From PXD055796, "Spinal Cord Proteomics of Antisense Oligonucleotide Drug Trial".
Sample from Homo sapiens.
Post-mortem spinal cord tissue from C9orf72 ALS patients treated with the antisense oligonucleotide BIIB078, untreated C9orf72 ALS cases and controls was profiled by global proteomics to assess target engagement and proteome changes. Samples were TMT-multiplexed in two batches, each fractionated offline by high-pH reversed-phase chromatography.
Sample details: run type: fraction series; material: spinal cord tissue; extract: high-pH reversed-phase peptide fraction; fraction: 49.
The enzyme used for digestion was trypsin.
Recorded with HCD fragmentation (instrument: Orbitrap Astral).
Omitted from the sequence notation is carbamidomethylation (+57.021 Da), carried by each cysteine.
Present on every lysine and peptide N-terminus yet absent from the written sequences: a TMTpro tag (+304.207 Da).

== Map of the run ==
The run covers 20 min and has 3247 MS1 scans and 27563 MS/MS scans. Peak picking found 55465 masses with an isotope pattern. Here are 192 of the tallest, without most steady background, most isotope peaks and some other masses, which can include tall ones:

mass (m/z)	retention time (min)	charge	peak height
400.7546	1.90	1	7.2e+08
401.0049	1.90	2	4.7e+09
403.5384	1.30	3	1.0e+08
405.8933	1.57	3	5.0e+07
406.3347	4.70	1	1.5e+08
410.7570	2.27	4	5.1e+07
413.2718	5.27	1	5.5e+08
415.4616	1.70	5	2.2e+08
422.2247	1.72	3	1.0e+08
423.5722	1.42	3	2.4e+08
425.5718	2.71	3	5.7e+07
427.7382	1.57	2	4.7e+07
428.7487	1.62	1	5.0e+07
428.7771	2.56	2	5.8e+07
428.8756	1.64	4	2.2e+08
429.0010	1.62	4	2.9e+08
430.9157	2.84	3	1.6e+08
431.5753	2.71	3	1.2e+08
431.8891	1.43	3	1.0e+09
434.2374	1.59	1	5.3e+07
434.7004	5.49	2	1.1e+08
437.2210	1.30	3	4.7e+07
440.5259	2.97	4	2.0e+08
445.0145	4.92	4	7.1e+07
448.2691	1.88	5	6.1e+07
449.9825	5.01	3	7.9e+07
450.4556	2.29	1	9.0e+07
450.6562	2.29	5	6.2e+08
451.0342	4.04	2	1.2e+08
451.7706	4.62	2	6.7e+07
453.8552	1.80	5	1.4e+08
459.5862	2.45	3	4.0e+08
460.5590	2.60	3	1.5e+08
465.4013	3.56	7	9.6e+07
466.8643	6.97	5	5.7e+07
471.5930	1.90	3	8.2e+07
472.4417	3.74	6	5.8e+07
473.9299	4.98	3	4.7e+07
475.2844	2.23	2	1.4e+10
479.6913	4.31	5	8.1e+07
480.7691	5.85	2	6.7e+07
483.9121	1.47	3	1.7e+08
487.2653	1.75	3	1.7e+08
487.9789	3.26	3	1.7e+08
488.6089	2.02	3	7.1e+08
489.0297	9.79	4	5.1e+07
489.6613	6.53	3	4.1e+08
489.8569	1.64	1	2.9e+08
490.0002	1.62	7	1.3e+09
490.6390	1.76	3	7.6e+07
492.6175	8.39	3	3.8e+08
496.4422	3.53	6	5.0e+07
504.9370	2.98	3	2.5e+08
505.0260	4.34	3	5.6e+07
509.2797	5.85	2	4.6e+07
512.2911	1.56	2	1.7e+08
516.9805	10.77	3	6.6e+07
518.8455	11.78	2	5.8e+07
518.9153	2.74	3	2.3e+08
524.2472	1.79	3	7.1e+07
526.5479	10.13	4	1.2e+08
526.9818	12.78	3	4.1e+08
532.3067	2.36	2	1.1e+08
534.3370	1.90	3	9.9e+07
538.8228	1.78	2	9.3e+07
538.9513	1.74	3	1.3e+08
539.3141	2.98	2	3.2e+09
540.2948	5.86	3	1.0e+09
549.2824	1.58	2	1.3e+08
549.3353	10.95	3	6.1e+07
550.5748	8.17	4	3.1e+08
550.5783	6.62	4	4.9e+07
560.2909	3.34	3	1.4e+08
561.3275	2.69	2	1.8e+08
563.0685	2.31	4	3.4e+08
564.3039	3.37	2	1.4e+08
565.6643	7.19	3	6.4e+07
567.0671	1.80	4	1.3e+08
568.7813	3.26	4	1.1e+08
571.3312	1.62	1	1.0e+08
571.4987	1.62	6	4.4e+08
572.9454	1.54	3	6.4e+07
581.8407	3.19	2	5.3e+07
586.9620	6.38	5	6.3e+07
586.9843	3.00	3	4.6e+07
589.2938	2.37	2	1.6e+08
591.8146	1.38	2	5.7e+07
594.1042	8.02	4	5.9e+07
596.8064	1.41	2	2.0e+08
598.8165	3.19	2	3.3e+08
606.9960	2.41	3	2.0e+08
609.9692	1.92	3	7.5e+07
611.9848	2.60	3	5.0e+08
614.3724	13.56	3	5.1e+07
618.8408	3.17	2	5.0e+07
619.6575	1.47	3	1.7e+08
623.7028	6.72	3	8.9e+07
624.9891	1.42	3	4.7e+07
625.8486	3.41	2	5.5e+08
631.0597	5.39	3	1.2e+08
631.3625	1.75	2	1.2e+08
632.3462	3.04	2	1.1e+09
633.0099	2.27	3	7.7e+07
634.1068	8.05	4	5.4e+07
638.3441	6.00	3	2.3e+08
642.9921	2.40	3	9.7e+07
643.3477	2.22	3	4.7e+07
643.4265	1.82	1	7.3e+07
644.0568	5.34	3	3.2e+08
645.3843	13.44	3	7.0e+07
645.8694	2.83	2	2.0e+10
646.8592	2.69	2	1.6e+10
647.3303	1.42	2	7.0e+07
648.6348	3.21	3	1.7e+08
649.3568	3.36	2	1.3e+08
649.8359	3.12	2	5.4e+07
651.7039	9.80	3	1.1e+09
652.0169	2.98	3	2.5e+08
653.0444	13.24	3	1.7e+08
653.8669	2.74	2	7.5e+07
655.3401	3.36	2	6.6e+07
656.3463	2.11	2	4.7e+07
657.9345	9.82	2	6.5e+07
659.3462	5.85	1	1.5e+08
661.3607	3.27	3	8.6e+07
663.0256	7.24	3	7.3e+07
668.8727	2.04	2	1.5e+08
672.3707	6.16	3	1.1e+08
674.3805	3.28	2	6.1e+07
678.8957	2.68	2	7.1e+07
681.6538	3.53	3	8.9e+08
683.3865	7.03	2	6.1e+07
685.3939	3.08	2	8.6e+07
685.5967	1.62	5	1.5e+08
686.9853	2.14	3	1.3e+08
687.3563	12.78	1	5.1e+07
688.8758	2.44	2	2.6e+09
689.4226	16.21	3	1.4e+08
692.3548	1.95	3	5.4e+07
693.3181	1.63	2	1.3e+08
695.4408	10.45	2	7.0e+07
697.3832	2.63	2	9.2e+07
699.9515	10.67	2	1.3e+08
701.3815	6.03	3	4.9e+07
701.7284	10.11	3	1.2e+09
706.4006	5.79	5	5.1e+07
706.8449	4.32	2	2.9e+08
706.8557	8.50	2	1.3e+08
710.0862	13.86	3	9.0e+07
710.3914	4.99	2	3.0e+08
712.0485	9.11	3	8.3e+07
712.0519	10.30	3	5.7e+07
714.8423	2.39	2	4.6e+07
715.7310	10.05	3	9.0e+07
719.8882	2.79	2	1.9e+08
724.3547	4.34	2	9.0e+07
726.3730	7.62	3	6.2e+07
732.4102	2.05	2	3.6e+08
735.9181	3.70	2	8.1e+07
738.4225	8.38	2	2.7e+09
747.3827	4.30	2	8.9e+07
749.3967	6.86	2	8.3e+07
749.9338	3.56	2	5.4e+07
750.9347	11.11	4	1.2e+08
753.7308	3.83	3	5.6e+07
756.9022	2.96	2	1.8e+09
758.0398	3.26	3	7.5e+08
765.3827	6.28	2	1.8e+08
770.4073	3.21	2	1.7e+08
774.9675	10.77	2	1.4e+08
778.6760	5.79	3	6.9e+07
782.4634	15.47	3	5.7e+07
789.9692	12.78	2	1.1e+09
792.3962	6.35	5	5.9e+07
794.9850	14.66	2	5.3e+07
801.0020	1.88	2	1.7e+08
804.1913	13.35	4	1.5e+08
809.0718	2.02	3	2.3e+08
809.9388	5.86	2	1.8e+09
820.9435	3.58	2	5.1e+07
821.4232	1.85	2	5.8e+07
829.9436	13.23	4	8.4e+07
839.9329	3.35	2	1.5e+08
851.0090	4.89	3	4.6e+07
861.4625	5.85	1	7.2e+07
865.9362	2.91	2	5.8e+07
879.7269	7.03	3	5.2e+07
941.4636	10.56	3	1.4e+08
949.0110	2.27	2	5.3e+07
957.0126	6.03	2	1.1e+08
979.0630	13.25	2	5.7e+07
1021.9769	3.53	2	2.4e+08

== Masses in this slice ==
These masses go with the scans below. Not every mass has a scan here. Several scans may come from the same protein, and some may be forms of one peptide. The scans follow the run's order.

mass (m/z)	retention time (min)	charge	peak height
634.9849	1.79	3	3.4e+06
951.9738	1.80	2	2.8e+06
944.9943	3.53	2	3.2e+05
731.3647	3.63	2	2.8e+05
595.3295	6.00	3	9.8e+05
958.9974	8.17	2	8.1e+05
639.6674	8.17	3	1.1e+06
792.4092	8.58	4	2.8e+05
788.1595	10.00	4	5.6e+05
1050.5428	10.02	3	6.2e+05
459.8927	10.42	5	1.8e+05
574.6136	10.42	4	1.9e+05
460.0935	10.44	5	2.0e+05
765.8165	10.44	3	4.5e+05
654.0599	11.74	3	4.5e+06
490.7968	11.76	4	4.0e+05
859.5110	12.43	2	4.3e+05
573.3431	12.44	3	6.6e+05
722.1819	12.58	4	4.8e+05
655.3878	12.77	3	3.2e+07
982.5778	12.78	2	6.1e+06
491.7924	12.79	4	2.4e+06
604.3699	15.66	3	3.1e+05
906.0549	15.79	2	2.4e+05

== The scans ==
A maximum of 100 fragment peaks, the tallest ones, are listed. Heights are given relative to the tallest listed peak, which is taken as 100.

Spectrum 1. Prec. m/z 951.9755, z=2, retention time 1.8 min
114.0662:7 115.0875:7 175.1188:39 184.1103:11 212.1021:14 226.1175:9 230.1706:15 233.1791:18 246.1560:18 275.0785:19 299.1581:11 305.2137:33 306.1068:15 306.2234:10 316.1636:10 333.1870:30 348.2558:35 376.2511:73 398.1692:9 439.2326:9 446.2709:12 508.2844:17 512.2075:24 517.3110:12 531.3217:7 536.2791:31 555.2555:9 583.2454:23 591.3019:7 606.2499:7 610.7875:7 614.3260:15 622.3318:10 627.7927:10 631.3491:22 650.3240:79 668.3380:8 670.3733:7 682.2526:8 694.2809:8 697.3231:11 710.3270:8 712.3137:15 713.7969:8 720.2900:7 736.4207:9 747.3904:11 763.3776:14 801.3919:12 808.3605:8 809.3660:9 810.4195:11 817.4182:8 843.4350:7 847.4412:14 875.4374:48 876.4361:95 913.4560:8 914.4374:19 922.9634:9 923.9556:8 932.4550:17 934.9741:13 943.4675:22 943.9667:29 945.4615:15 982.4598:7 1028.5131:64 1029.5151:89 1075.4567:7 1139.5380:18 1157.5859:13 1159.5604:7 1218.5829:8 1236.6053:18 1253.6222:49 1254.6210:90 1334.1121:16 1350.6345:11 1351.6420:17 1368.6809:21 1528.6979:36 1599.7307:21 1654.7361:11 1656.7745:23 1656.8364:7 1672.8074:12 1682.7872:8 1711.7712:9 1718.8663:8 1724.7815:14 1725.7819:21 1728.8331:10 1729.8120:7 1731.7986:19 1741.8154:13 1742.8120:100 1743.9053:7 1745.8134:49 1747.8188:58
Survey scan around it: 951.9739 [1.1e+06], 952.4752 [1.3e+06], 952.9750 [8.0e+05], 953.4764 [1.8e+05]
Assigned peaks: y1 +R at 175.12, y2 +A at 246.16, y3 +S at 333.19, y4 +I at 446.27, y5 +A at 517.31, y6 +N at 631.35, y8 +GE at 817.42, y10 +PN at 1028.51, y12 +PQ at 1253.62, b1 +A at 376.25, b2 +C at 536.28, b3 +N at 650.32, b5 +PQ at 875.44, b14 at 1728.83, y3-17 at 316.16, y6-17 at 614.33, y9-18 at 913.46, y9-17 at 914.44, y11-17 at 1139.54, y12-17 at 1236.61, y13-17 at 1350.63, a1 at 348.26, a2 at 508.28, a3 at 622.33, a5 at 847.44, parent-17^2 at 943.47, internal-PNGE at 398.17, internal-PNGEN at 512.21, internal-PNGENA at 583.25, intact tag at 305.21, parent-17^2 M+1 at 943.97, y13-17 M+1 at 1351.64
Best match: ACNPQPNGENAISAR
Probability correct: 99%
From: Putative phospholipase B-like 2 (PLBD2, Q8NHP8)

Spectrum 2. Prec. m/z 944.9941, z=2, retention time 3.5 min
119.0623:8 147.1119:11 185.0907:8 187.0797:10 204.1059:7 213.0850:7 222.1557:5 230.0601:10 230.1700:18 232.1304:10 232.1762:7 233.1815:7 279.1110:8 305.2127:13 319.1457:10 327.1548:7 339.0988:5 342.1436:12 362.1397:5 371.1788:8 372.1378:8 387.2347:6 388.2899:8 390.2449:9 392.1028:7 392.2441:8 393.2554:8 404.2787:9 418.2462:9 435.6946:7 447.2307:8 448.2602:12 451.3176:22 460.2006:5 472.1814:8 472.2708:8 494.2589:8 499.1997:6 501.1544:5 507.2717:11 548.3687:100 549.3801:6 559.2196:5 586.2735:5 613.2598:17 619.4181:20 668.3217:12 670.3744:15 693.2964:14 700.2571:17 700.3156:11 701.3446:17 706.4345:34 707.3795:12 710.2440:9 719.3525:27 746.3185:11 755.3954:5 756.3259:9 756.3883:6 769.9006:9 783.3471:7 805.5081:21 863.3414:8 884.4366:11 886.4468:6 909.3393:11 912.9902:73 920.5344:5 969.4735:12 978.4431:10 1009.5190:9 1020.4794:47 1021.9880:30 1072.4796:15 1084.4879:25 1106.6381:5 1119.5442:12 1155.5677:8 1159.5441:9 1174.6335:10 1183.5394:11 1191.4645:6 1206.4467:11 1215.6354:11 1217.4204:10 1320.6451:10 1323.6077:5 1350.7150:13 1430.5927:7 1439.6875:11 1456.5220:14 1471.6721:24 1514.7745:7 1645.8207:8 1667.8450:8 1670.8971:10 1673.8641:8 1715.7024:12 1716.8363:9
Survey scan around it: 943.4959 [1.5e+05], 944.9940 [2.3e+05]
Assigned peaks: y1 +K at 451.32, y2 +P at 548.37, y4 +SA at 706.43, y5 +V at 805.51, y6 +D at 920.53, y8 +SV at 1106.64, y10 +ED at 1350.72, b1 +S at 392.24, b3 +M(ox)E at 668.32, b4 +D at 783.35, b7 +SVD at 1084.49, b8 +V at 1183.54, b4-64 at 719.35, b7-64 at 1020.48, b8-64 at 1119.54, b10-18 at 1323.61, parent-64^2 at 912.99, intact tag at 305.21
Best match: SM(ox)EDSVDVSAPK
Probability correct: 99%
From: Protein AHNAK2 (AHNAK2, Q8IVF2)

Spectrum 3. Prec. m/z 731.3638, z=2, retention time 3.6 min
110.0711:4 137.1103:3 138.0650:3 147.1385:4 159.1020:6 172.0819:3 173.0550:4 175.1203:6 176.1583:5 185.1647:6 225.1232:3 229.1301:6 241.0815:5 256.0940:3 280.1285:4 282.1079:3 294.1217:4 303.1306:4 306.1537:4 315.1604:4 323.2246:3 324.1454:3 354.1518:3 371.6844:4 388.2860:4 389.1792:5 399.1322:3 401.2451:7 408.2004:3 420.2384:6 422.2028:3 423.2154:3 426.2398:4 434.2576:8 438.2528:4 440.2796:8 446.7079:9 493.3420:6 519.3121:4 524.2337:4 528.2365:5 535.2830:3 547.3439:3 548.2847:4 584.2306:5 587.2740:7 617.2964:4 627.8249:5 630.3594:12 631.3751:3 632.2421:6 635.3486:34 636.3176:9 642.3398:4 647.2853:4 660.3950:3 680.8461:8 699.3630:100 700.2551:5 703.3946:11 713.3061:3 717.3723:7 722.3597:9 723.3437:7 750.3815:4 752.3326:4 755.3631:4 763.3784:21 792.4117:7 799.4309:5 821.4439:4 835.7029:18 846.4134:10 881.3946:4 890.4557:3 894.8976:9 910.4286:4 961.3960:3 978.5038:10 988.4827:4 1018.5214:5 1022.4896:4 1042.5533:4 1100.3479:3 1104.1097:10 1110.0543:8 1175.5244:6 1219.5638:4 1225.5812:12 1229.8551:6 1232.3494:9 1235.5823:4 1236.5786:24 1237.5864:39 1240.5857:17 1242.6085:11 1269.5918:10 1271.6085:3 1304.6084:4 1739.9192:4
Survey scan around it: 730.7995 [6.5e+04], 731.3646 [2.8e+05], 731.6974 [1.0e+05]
Assigned peaks: y1 +R at 175.12, y5 at 699.36, b1 +D at 420.24, b2 +V at 519.31, b4 +ED at 763.38, b5 +M(ox) at 910.43, y3-17 at 422.20, y4-17 at 535.28, y6-64 at 750.38, b8-18 at 1269.59, parent-18^2 at 722.36
Best match: DVEDM(ox)ITYR
Probability correct: 95%
From: Fucose-1-phosphate guanylyltransferase (FPGT, O14772)

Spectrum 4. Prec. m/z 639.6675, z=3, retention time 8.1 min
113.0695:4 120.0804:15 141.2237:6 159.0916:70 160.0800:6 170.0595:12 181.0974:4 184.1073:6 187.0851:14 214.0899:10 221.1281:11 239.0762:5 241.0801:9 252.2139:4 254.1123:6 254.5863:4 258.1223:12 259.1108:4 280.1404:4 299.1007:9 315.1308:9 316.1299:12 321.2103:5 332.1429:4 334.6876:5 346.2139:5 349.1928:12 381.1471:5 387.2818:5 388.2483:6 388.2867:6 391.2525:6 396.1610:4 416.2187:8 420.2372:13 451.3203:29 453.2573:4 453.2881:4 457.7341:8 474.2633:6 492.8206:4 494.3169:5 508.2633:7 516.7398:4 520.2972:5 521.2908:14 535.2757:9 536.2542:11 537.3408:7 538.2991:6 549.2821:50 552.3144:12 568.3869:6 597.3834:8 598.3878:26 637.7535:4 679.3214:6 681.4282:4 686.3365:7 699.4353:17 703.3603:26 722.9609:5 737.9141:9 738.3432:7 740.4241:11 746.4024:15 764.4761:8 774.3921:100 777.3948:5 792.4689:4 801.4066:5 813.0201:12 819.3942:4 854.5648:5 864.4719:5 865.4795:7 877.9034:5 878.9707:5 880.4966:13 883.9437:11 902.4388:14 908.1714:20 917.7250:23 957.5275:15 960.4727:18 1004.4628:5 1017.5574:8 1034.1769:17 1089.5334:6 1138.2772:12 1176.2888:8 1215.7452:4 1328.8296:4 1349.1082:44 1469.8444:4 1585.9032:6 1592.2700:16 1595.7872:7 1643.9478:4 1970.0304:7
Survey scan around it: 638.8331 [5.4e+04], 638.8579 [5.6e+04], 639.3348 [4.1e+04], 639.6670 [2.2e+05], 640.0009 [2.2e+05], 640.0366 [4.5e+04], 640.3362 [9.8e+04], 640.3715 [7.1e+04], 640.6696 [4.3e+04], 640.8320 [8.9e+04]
Assigned peaks: y1 +K at 451.32, y2 +F at 598.39, y3 +T at 699.44, y5 +EE at 957.53, b1 +D at 420.24, b2 +E at 549.28, b4 +PG at 703.36, b5 +A at 774.39, b6 +W at 960.47, b7 +E at 1089.53, y3-18 at 681.43, a2 at 521.29, a5 at 746.40, immonium F at 120.08, immonium W at 159.09
Best match: DEPGAWEETFK
Probability correct: 99%
From: Neutral alpha-glucosidase AB (GANAB, Q14697)

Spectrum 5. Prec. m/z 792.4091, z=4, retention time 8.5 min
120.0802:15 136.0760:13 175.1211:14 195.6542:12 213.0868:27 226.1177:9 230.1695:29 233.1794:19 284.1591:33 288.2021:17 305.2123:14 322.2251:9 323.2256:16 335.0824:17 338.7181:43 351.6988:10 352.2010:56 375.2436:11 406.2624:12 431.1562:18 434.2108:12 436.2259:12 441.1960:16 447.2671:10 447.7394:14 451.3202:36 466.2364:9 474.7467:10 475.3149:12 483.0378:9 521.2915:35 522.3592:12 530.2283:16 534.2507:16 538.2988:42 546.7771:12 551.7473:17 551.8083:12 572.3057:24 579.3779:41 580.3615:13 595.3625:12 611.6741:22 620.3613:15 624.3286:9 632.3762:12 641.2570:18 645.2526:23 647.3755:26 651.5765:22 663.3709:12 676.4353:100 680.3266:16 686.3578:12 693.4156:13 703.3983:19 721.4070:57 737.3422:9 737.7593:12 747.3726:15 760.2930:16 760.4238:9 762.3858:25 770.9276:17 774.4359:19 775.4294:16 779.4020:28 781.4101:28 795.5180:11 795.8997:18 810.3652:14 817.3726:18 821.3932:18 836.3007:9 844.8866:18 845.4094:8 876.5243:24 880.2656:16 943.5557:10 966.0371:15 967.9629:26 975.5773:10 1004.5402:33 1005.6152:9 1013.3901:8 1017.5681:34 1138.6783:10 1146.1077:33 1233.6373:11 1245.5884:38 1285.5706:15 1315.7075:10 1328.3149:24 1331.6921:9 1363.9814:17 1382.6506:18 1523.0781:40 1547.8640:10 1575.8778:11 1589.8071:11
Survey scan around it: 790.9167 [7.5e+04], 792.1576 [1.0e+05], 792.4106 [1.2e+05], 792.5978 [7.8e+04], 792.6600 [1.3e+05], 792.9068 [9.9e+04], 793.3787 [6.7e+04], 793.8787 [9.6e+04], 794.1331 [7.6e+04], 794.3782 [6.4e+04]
Assigned peaks: y1 +K at 451.32, y2 +A at 522.36, y3 +G at 579.38, y4 +P at 676.44, y4^2 at 338.72, y6 +EA at 876.52, y7 +V at 975.58, b1 +T at 406.26, b2 +D at 521.29, b3 +V at 620.36, b4 +T at 721.41, b7 +APD at 1004.54, b10 +VEV at 1331.69, b4-18 at 703.40, b5-18 at 774.44, a4 at 693.42, internal-APG at 226.12, internal-PDVE at 441.20, internal-P(ox)GMEV at 530.23, internal-P(ox)GMEVD at 645.25
Best match: TDVTAPDVEVSQP(ox)GMEVDVEAPGAK via the M+1 peak
Probability correct: 80%
Runners-up: TDVTAPDVEVSQPGM(ox)EVDVEAPGAK via the M+1 peak, probability 20%
From: Protein AHNAK2 (AHNAK2, Q8IVF2)

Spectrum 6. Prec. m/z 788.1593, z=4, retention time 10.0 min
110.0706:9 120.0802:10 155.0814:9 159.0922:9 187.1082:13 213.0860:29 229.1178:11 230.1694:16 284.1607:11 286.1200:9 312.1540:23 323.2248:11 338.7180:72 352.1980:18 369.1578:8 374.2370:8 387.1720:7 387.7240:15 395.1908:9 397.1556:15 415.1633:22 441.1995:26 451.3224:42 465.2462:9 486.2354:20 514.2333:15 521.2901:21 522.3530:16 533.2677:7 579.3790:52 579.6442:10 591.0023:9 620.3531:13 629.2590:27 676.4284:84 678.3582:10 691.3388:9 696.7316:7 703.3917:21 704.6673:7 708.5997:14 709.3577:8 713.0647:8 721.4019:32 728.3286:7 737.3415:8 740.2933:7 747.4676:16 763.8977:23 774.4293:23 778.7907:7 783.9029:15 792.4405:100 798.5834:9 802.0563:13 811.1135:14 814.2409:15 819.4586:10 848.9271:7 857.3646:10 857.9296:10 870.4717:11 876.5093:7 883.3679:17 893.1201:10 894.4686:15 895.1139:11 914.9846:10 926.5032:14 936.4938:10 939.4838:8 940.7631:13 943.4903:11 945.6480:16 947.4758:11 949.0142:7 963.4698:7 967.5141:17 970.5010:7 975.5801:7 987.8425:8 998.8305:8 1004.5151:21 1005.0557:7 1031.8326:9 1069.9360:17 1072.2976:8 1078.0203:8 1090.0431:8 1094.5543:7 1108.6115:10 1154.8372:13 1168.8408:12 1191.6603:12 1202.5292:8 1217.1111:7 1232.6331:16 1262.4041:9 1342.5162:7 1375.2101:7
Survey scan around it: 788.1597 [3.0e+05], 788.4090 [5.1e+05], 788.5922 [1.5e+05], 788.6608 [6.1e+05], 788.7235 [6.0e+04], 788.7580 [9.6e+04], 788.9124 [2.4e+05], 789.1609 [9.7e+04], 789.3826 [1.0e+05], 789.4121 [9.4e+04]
Assigned peaks: y1 +K at 451.32, y2 +A at 522.35, y3 +G at 579.38, y4 +P at 676.43, y4^2 at 338.72, y5 +A at 747.47, y5^2 at 374.24, y6 +E at 876.51, y7 +V at 975.58, b2 +TD at 521.29, b3 +V at 620.35, b4 +T at 721.40, b5 +A at 792.44, b7 +PD at 1004.52, b9 +VE at 1232.63, y14-17^2 at 857.93, b4-18 at 703.39, b5-18 at 774.43, parent-17^4 at 783.90, internal-PGM at 286.12, internal-PDV at 312.15, internal-PGME at 415.16, internal-PDVE at 441.20, internal-PGMEV at 514.23, internal-PGMEVD at 629.26
Best match: TDVTAPDVEVSQPGMEVDVEAPGAK
Probability correct: 99%
From: Protein AHNAK2 (AHNAK2, Q8IVF2)

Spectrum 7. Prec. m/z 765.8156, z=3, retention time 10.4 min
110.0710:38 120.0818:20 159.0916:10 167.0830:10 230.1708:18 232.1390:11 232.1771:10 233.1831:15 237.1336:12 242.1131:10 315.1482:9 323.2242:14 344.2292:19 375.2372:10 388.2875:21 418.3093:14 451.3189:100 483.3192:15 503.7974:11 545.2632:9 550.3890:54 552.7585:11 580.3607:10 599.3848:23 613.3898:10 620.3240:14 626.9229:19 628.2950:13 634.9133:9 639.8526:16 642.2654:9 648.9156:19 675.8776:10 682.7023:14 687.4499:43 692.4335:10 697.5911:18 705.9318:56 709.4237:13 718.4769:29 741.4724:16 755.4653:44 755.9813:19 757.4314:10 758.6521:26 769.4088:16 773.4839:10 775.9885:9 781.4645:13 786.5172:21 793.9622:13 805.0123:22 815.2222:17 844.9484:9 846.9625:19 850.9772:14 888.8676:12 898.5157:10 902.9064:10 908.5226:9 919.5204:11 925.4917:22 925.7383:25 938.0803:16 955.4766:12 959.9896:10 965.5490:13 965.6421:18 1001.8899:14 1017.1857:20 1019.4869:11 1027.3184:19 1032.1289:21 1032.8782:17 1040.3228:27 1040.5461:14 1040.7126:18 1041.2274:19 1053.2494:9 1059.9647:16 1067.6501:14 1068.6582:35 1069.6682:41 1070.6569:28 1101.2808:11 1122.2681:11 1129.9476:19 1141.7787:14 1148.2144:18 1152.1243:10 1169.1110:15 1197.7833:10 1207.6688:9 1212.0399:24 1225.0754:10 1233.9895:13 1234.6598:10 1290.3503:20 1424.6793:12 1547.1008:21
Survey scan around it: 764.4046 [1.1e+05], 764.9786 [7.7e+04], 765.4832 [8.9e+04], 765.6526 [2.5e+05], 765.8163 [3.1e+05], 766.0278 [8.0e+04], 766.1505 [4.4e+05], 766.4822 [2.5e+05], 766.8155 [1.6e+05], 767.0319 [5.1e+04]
Assigned peaks: y1 +K at 451.32, y2 +V at 550.39, y3 +H at 687.45, y3^2 at 344.23, y4 +V at 786.52, y7 +ANV at 1070.66, b3 +KLD at 965.64, b3^2 at 483.32, b5^2 +LF at 613.39, b6^2 +A at 648.92, b7^2 +N at 705.93, b8^2 +V at 755.47, b9^2 +V at 805.01, immonium H at 110.07, immonium F at 120.08
Best match: KLDLFANVVHVK
Probability correct: 99%
From: Isocitrate dehydrogenase [NAD] subunit beta, mitochondrial (IDH3B, O43837)

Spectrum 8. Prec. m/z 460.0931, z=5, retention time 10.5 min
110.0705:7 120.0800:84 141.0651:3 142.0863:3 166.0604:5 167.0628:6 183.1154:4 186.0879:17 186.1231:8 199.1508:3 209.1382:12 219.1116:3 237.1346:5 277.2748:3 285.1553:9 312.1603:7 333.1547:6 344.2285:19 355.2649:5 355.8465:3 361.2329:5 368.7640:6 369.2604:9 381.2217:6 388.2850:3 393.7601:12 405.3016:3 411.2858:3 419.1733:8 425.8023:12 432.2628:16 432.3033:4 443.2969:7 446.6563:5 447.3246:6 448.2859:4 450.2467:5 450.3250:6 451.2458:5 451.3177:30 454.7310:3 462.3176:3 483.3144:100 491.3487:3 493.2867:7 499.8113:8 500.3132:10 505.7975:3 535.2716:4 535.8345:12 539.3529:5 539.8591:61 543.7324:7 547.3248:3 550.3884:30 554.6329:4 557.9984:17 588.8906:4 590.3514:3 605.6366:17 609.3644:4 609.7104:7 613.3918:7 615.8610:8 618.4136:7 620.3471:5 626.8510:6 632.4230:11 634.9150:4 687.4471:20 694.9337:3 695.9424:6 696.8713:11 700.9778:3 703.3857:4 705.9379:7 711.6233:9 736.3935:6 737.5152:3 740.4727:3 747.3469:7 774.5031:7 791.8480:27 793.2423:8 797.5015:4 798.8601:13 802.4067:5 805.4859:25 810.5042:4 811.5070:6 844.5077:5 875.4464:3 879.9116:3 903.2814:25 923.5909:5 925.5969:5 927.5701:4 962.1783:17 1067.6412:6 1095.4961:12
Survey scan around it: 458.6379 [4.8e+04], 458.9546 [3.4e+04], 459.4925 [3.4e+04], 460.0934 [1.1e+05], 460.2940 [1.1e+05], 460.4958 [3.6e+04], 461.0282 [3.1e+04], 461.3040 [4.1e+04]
Assigned peaks: y1 +K at 451.32, y2 +V at 550.39, y3 +H at 687.45, y3^2 at 344.23, y4^2 +V at 393.76, y5^2 +V at 443.30, y6^2 +N at 500.31, y7^2 +A at 535.83, y8^2 +F at 609.36, b1 +K at 737.52, b1^2 at 369.26, b2^2 +L at 425.80, b3^2 +D at 483.31, b4^2 +L at 539.86, b5^2 +F at 613.39, b7^2 +AN at 705.94, internal-AN at 186.09, internal-VH-28 at 209.14, internal-FA at 219.11, internal-VH at 237.13, internal-ANV at 285.16, internal-FAN at 333.15, internal-NVVH at 450.25, immonium H at 110.07, immonium F at 120.08
Best match: KLDLFANVVHVK via the M+1 peak
Probability correct: 99%
From: Isocitrate dehydrogenase [NAD] subunit beta, mitochondrial (IDH3B, O43837)

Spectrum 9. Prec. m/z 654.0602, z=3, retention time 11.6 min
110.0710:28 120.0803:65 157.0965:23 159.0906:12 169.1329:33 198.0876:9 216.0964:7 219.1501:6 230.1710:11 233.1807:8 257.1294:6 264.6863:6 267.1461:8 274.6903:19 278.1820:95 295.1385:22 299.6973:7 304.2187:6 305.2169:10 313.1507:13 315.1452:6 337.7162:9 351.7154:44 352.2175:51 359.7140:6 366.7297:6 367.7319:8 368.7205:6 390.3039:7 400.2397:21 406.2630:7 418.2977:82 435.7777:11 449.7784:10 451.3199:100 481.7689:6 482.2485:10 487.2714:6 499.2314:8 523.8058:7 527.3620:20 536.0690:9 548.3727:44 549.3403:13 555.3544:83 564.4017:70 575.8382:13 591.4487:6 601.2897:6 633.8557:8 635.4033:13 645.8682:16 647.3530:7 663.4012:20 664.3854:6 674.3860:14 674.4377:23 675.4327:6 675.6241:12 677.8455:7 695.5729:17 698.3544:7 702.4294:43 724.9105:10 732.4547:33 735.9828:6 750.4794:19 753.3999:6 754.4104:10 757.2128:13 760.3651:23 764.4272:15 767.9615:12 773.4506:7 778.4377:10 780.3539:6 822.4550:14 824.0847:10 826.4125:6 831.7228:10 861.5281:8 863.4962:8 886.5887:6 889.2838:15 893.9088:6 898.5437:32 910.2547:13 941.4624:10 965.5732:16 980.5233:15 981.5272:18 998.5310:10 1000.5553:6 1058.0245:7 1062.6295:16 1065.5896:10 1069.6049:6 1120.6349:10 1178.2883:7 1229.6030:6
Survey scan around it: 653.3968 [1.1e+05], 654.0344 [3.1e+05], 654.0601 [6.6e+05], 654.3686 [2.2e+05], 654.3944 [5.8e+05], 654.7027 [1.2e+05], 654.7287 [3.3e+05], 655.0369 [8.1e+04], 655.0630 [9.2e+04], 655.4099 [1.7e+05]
Assigned peaks: y1 +K at 451.32, y2 +I at 564.40, y3 +W at 750.48, y5 +SQ at 965.57, y6 +P at 1062.63, b1 +I at 418.30, b2 +H at 555.35, b2^2 at 278.18, b3 +F at 702.43, b3^2 at 351.72, b4^2 +P at 400.24, b5 +V at 898.54, b5^2 at 449.78, a1 at 390.30, a2 at 527.36, a3 at 674.44, internal-SQ-18 at 198.09, internal-SQ at 216.10, internal-PSQ-18 at 295.14, internal-PSQ at 313.15, internal-QW at 315.15, internal-PSQW at 499.23, immonium H at 110.07, immonium F at 120.08, immonium W at 159.09
Best match: IHFPVPSQWIK
Probability correct: 99%
From: Stonin-1 (STON1, Q9Y6Q2)

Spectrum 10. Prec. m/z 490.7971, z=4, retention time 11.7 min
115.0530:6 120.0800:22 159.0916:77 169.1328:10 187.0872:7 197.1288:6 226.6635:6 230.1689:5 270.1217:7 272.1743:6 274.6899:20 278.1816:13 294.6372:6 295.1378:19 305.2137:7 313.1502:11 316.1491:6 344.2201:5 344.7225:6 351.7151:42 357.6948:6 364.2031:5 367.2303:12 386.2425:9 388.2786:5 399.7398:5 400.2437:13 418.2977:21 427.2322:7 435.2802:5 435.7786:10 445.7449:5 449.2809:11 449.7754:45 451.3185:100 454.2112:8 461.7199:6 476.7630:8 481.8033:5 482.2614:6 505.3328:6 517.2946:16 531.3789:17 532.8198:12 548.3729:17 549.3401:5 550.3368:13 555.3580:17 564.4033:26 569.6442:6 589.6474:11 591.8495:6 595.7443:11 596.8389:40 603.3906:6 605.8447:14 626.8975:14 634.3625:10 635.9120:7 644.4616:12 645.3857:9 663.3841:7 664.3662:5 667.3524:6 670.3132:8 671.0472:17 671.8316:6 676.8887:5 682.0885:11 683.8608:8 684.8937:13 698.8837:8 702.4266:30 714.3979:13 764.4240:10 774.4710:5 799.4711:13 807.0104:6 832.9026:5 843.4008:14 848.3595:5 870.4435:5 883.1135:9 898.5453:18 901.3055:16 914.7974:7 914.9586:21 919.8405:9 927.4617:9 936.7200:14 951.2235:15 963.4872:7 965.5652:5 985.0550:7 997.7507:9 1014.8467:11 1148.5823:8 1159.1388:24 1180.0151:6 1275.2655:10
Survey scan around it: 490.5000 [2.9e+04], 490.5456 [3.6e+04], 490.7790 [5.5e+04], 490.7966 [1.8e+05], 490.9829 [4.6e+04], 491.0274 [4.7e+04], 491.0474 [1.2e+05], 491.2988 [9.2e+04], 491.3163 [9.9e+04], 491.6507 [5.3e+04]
Same neutral mass as scan 9, at another charge and at about the same time. The peaks in common include that scan's b3, b3^2, b4^2, b5, b5^2, y1, y2 and y5.
Assigned peaks: y1 +K at 451.32, y2 +I at 564.40, y5 +SQW at 965.57, b1 +I at 418.30, b2 +H at 555.36, b2^2 at 278.18, b3 +F at 702.43, b3^2 at 351.72, b4 +P at 799.47, b4^2 at 400.24, b5 +V at 898.55, b5^2 at 449.78, b8^2 +PSQ at 605.84, b9^2 +W at 698.88, y3-17^2 at 367.23, b7-18^2 at 532.82, b8-18^2 at 596.84, internal-PV-28 at 169.13, internal-PV at 197.13, internal-PSQ-18 at 295.14, internal-PSQ at 313.15, immonium F at 120.08, immonium W at 159.09, intact tag at 305.21
Best match: IHFPVPSQWIK
Probability correct: 99%
From: Stonin-1 (STON1, Q9Y6Q2)

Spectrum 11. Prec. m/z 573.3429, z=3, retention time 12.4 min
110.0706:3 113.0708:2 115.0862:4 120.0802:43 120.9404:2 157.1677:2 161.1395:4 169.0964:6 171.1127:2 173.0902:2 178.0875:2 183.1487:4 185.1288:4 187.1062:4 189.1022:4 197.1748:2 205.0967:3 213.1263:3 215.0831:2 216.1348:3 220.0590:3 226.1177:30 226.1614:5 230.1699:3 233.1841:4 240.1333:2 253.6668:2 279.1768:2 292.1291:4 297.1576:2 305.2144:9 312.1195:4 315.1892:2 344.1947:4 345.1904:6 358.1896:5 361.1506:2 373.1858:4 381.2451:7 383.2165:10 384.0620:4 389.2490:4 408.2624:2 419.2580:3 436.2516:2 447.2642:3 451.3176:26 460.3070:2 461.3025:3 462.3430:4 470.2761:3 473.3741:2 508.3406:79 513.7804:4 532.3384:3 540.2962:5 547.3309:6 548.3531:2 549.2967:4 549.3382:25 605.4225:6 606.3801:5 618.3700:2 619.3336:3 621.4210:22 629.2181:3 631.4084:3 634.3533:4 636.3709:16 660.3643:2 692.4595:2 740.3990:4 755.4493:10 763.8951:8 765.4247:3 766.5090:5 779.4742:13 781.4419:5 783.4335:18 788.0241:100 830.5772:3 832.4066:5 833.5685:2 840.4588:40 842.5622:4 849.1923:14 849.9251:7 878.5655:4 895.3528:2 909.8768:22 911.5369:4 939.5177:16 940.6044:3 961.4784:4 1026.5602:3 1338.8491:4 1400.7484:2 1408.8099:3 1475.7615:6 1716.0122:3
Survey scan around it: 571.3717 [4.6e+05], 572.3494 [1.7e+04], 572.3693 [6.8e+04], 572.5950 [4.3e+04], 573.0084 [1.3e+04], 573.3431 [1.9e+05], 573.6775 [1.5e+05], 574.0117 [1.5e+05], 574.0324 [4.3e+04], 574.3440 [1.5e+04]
Assigned peaks: y1 +K at 451.32, y1^2 at 226.16, y2 +G at 508.34, y3 +L at 621.42, y4 +A at 692.46, y6 +VS at 878.57, b1 +M at 436.25, b2 +L at 549.34, b3 +S at 636.37, b4 +F at 783.43, b5 +G at 840.46, b6 +V at 939.52, b7 +S at 1026.56, y5-18^2 at 381.25, b3-18 at 618.37, b4-18 at 765.42, a1 at 408.26, internal-VS-18 at 169.10, internal-LG at 171.11, internal-AL at 185.13, internal-VS at 187.11, internal-FG at 205.10, internal-SFG at 292.13, immonium F at 120.08, intact tag at 305.21
Best match: MLSFGVSALGK
Probability correct: 99%
From: Protein AHNAK2 (AHNAK2, Q8IVF2)

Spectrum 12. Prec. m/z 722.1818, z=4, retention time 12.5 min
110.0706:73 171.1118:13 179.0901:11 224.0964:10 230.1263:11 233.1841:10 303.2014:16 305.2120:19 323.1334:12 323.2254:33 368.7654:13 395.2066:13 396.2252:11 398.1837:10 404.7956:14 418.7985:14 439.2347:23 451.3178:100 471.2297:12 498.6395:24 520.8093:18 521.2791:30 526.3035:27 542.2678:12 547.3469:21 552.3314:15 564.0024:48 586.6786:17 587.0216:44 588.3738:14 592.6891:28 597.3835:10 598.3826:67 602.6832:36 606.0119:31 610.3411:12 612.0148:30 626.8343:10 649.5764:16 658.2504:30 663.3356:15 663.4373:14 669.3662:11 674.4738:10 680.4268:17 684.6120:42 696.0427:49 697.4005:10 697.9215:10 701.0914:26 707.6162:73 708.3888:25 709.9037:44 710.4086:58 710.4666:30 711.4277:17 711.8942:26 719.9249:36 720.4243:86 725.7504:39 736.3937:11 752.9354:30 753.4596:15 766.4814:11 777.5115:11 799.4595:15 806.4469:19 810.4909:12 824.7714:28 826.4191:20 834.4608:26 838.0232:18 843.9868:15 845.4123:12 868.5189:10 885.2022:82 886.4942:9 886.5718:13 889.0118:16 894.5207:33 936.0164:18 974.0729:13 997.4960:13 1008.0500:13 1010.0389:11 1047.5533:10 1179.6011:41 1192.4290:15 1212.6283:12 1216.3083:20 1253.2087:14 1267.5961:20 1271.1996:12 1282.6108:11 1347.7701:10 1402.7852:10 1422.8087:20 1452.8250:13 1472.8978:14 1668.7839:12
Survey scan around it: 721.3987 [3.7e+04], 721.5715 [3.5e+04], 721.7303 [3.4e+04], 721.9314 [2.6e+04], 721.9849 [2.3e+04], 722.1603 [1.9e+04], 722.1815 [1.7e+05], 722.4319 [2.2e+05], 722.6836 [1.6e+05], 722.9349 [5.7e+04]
Assigned peaks: y1 +K at 451.32, y2 +F at 598.38, b2^2 +KV at 418.80, b5^2 +PNQ at 588.37, b7^2 +YT at 720.42, b8^3 +H at 526.30, b9^3 +L at 564.00, b10^2 +S at 889.01, b11^3 +G at 612.01, b12^2 +L at 974.07, b14^3 +LD at 725.75, b7-17 at 1422.81, b7-18^2 at 711.43, immonium H at 110.07, intact tag at 305.21
Best match: KVPNQYTHLSGLLDIFK
Probability correct: 99%
From: Rab3 GTPase-activating protein catalytic subunit (RAB3GAP1, Q15042)

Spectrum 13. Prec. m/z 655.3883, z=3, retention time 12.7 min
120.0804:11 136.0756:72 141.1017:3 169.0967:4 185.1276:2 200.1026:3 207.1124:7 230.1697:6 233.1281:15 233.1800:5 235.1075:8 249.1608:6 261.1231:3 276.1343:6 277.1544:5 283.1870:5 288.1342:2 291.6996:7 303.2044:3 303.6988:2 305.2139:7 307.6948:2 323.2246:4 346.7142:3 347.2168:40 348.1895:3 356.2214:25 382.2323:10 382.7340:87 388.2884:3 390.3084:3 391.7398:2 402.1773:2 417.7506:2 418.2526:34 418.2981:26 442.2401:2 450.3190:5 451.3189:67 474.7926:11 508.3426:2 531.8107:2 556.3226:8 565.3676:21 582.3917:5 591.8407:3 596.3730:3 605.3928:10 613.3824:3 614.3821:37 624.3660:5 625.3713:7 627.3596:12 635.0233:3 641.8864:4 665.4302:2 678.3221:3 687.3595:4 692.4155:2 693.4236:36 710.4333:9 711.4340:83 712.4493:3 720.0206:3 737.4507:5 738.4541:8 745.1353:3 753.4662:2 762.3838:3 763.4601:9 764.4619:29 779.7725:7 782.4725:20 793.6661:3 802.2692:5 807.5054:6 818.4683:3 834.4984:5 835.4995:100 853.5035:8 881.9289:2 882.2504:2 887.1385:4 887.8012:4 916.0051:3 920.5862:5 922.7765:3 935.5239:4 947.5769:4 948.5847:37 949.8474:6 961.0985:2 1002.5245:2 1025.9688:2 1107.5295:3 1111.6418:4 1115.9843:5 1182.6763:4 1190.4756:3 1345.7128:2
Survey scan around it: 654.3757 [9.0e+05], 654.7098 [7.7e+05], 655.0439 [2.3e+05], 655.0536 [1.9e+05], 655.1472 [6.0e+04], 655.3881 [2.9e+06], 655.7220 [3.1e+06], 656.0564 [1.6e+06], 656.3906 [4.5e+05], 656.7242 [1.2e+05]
Assigned peaks: y1 +K at 451.32, y2 +Y at 614.38, y2^2 at 307.69, y3 +P at 711.43, y3^2 at 356.22, y4 +A at 782.47, y4^2 at 391.74, y5 +A at 853.50, b1 +I at 418.30, b2 +F at 565.37, b3 +Q at 693.42, b4 +A at 764.46, b5 +A at 835.50, b6 +L at 948.58, b7 +Y at 1111.64, b8 +A at 1182.68, y2-18 at 596.37, b5-17 at 818.47, a3 at 665.43, a5 at 807.51, a6 at 920.59, internal-AP-28 at 141.10, internal-AP at 169.10, internal-AL at 185.13, internal-QA at 200.10, internal-YA-28 at 207.11, internal-PY-28 at 233.13, internal-YA at 235.11, internal-LY-28 at 249.16, internal-PY at 261.12, internal-FQ at 276.13, internal-LY at 277.15, internal-ALY at 348.19, immonium F at 120.08, immonium Y at 136.08, intact tag at 305.21
Best match: IFQAALYAAPYK
Probability correct: 99%
From: Glycolipid transfer protein (GLTP, Q9NZD2)

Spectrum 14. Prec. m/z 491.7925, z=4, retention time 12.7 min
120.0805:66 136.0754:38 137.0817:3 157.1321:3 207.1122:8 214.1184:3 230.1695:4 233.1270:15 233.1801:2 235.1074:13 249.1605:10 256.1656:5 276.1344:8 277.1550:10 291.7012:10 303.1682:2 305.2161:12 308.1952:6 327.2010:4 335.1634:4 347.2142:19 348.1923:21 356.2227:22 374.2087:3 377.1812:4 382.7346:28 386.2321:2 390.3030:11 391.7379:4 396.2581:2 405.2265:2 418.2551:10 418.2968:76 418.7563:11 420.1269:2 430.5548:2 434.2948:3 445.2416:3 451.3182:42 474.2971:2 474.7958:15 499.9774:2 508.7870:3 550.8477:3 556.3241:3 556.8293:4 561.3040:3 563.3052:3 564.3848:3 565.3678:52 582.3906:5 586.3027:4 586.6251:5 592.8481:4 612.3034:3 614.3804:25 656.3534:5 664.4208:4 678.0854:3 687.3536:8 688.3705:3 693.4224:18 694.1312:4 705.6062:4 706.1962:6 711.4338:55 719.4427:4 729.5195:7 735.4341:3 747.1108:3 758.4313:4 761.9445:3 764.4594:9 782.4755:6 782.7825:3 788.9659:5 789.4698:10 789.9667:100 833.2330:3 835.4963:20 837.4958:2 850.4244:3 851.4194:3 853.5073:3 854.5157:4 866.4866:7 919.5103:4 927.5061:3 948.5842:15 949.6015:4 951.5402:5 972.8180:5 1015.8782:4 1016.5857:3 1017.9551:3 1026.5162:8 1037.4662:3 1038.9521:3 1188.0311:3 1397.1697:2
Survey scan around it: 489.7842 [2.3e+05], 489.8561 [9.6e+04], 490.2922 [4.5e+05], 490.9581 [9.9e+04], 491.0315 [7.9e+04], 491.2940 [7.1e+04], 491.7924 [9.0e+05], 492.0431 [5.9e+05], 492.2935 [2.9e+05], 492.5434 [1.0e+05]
Same neutral mass as scan 13, at another charge and at about the same time. The peaks in common include that scan's b6, y1, y2, y3, y3^2, y4, y4^2 and y5.
Assigned peaks: y1 +K at 451.32, y2 +Y at 614.38, y3 +P at 711.43, y3^2 at 356.22, y4 +A at 782.48, y4^2 at 391.74, y5 +A at 853.51, y6^2 +Y at 508.79, b1 +I at 418.30, b2 +F at 565.37, b3 +Q at 693.42, b4 +A at 764.46, b5 +A at 835.50, b6 +L at 948.58, y1-17 at 434.29, a1 at 390.30, internal-YA-28 at 207.11, internal-YA at 235.11, internal-LY-28 at 249.16, internal-AAL at 256.17, internal-FQ at 276.13, internal-LY at 277.16, internal-ALY at 348.19, immonium F at 120.08, immonium Y at 136.08
Best match: IFQAALYAAPYK
Probability correct: 99%
From: Glycolipid transfer protein (GLTP, Q9NZD2)

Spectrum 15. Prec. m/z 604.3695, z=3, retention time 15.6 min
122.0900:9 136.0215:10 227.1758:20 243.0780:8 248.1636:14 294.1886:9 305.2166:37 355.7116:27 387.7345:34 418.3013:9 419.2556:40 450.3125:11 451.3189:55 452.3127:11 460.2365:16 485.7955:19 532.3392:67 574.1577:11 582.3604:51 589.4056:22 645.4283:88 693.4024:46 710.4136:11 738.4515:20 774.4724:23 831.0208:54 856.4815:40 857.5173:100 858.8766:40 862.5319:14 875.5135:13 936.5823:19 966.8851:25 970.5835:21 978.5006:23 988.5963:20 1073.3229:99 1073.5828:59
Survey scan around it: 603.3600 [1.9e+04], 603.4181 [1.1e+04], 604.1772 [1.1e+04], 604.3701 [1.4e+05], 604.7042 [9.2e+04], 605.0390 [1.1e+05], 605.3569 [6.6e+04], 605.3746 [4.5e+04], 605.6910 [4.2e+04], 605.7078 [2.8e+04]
Assigned peaks: y1 +K at 451.32, y2 +M at 582.36, y3 +Q at 710.41, y3^2 at 355.71, y5 +LL at 936.58, b1 +N at 419.26, b2 +I at 532.34, b3 +L at 645.43, b4 +E at 774.47, b5 +T at 875.51, b6 +L at 988.60, b6-18 at 970.58, internal-IL at 227.18
Best match: NILETLLQMK
Probability correct: 99%
From: Small ribosomal subunit protein mS35 (MRPS35, P82673)

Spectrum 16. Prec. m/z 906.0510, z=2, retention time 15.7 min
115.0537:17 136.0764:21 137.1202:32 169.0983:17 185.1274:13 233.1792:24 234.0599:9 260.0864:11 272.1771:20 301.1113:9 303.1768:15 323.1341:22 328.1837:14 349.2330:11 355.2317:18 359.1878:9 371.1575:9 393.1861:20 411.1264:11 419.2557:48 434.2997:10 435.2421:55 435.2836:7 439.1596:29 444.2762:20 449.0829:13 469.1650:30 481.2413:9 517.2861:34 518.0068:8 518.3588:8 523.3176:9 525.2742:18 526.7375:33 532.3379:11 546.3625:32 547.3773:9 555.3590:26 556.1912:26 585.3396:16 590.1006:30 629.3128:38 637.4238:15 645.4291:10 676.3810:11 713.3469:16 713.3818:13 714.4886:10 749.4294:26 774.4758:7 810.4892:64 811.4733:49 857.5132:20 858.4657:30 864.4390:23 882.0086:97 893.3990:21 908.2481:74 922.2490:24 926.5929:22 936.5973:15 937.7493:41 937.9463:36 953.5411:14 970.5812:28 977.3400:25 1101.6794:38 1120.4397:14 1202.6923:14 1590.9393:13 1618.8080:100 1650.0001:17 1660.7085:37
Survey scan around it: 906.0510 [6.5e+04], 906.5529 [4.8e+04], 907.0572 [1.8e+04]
The same neutral mass as scan 15, in a different charge state and at about the same time. The peaks in common include that scan's b1, b2, b3, b4 and y5.
Assigned peaks: y5 at 936.60, b1 +N at 419.26, b2 +I at 532.34, b3 +L at 645.43, b4 +E at 774.48, b7 +TLL at 1101.68, y1-17 at 434.30, b5-18 at 857.51, b6-18 at 970.58
Best match: NILETLLQMK
Probability correct: 90%
From: Small ribosomal subunit protein mS35 (MRPS35, P82673)

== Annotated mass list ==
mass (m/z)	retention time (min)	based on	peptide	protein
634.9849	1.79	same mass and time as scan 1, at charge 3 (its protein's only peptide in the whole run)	ACNPQPNGENAISAR	PLBD2 (rests on one peptide)
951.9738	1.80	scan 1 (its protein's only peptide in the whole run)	ACNPQPNGENAISAR	PLBD2 (rests on one peptide)
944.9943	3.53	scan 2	SM(ox)EDSVDVSAPK	AHNAK2
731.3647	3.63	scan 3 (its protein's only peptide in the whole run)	DVEDM(ox)ITYR	FPGT (rests on one peptide)
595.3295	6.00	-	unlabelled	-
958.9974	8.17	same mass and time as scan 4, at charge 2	DEPGAWEETFK	GANAB
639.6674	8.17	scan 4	DEPGAWEETFK	GANAB
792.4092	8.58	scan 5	TDVTAPDVEVSQP(ox)GMEVDVEAPGAK via the M+1 peak (site uncertain)	AHNAK2
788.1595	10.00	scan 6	TDVTAPDVEVSQPGMEVDVEAPGAK	AHNAK2
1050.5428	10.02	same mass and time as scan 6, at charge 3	TDVTAPDVEVSQPGMEVDVEAPGAK	AHNAK2
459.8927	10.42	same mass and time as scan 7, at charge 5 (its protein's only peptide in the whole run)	KLDLFANVVHVK	IDH3B (rests on one peptide)
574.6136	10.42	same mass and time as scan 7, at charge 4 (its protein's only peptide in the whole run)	KLDLFANVVHVK	IDH3B (rests on one peptide)
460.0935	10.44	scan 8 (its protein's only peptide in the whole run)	KLDLFANVVHVK via the M+1 peak	IDH3B (rests on one peptide)
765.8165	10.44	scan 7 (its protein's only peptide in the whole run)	KLDLFANVVHVK	IDH3B (rests on one peptide)
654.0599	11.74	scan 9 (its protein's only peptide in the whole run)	IHFPVPSQWIK	STON1 (rests on one peptide)
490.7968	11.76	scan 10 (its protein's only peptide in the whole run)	IHFPVPSQWIK	STON1 (rests on one peptide)
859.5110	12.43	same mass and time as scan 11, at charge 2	MLSFGVSALGK	AHNAK2
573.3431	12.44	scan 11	MLSFGVSALGK	AHNAK2
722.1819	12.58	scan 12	KVPNQYTHLSGLLDIFK	RAB3GAP1
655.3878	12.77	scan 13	IFQAALYAAPYK	GLTP
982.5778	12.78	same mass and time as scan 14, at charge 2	IFQAALYAAPYK	GLTP
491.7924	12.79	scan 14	IFQAALYAAPYK	GLTP
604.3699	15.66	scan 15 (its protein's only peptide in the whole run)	NILETLLQMK	MRPS35 (rests on one peptide)
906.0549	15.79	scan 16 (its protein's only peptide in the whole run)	NILETLLQMK	MRPS35 (rests on one peptide)

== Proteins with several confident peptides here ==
- Scans 2, 5, 6 and 11: 3 peptides of Protein AHNAK2 (AHNAK2, Q8IVF2). These scans cover residues 851-862, 2325-2335 and 3095-3119 of its 5795 residues.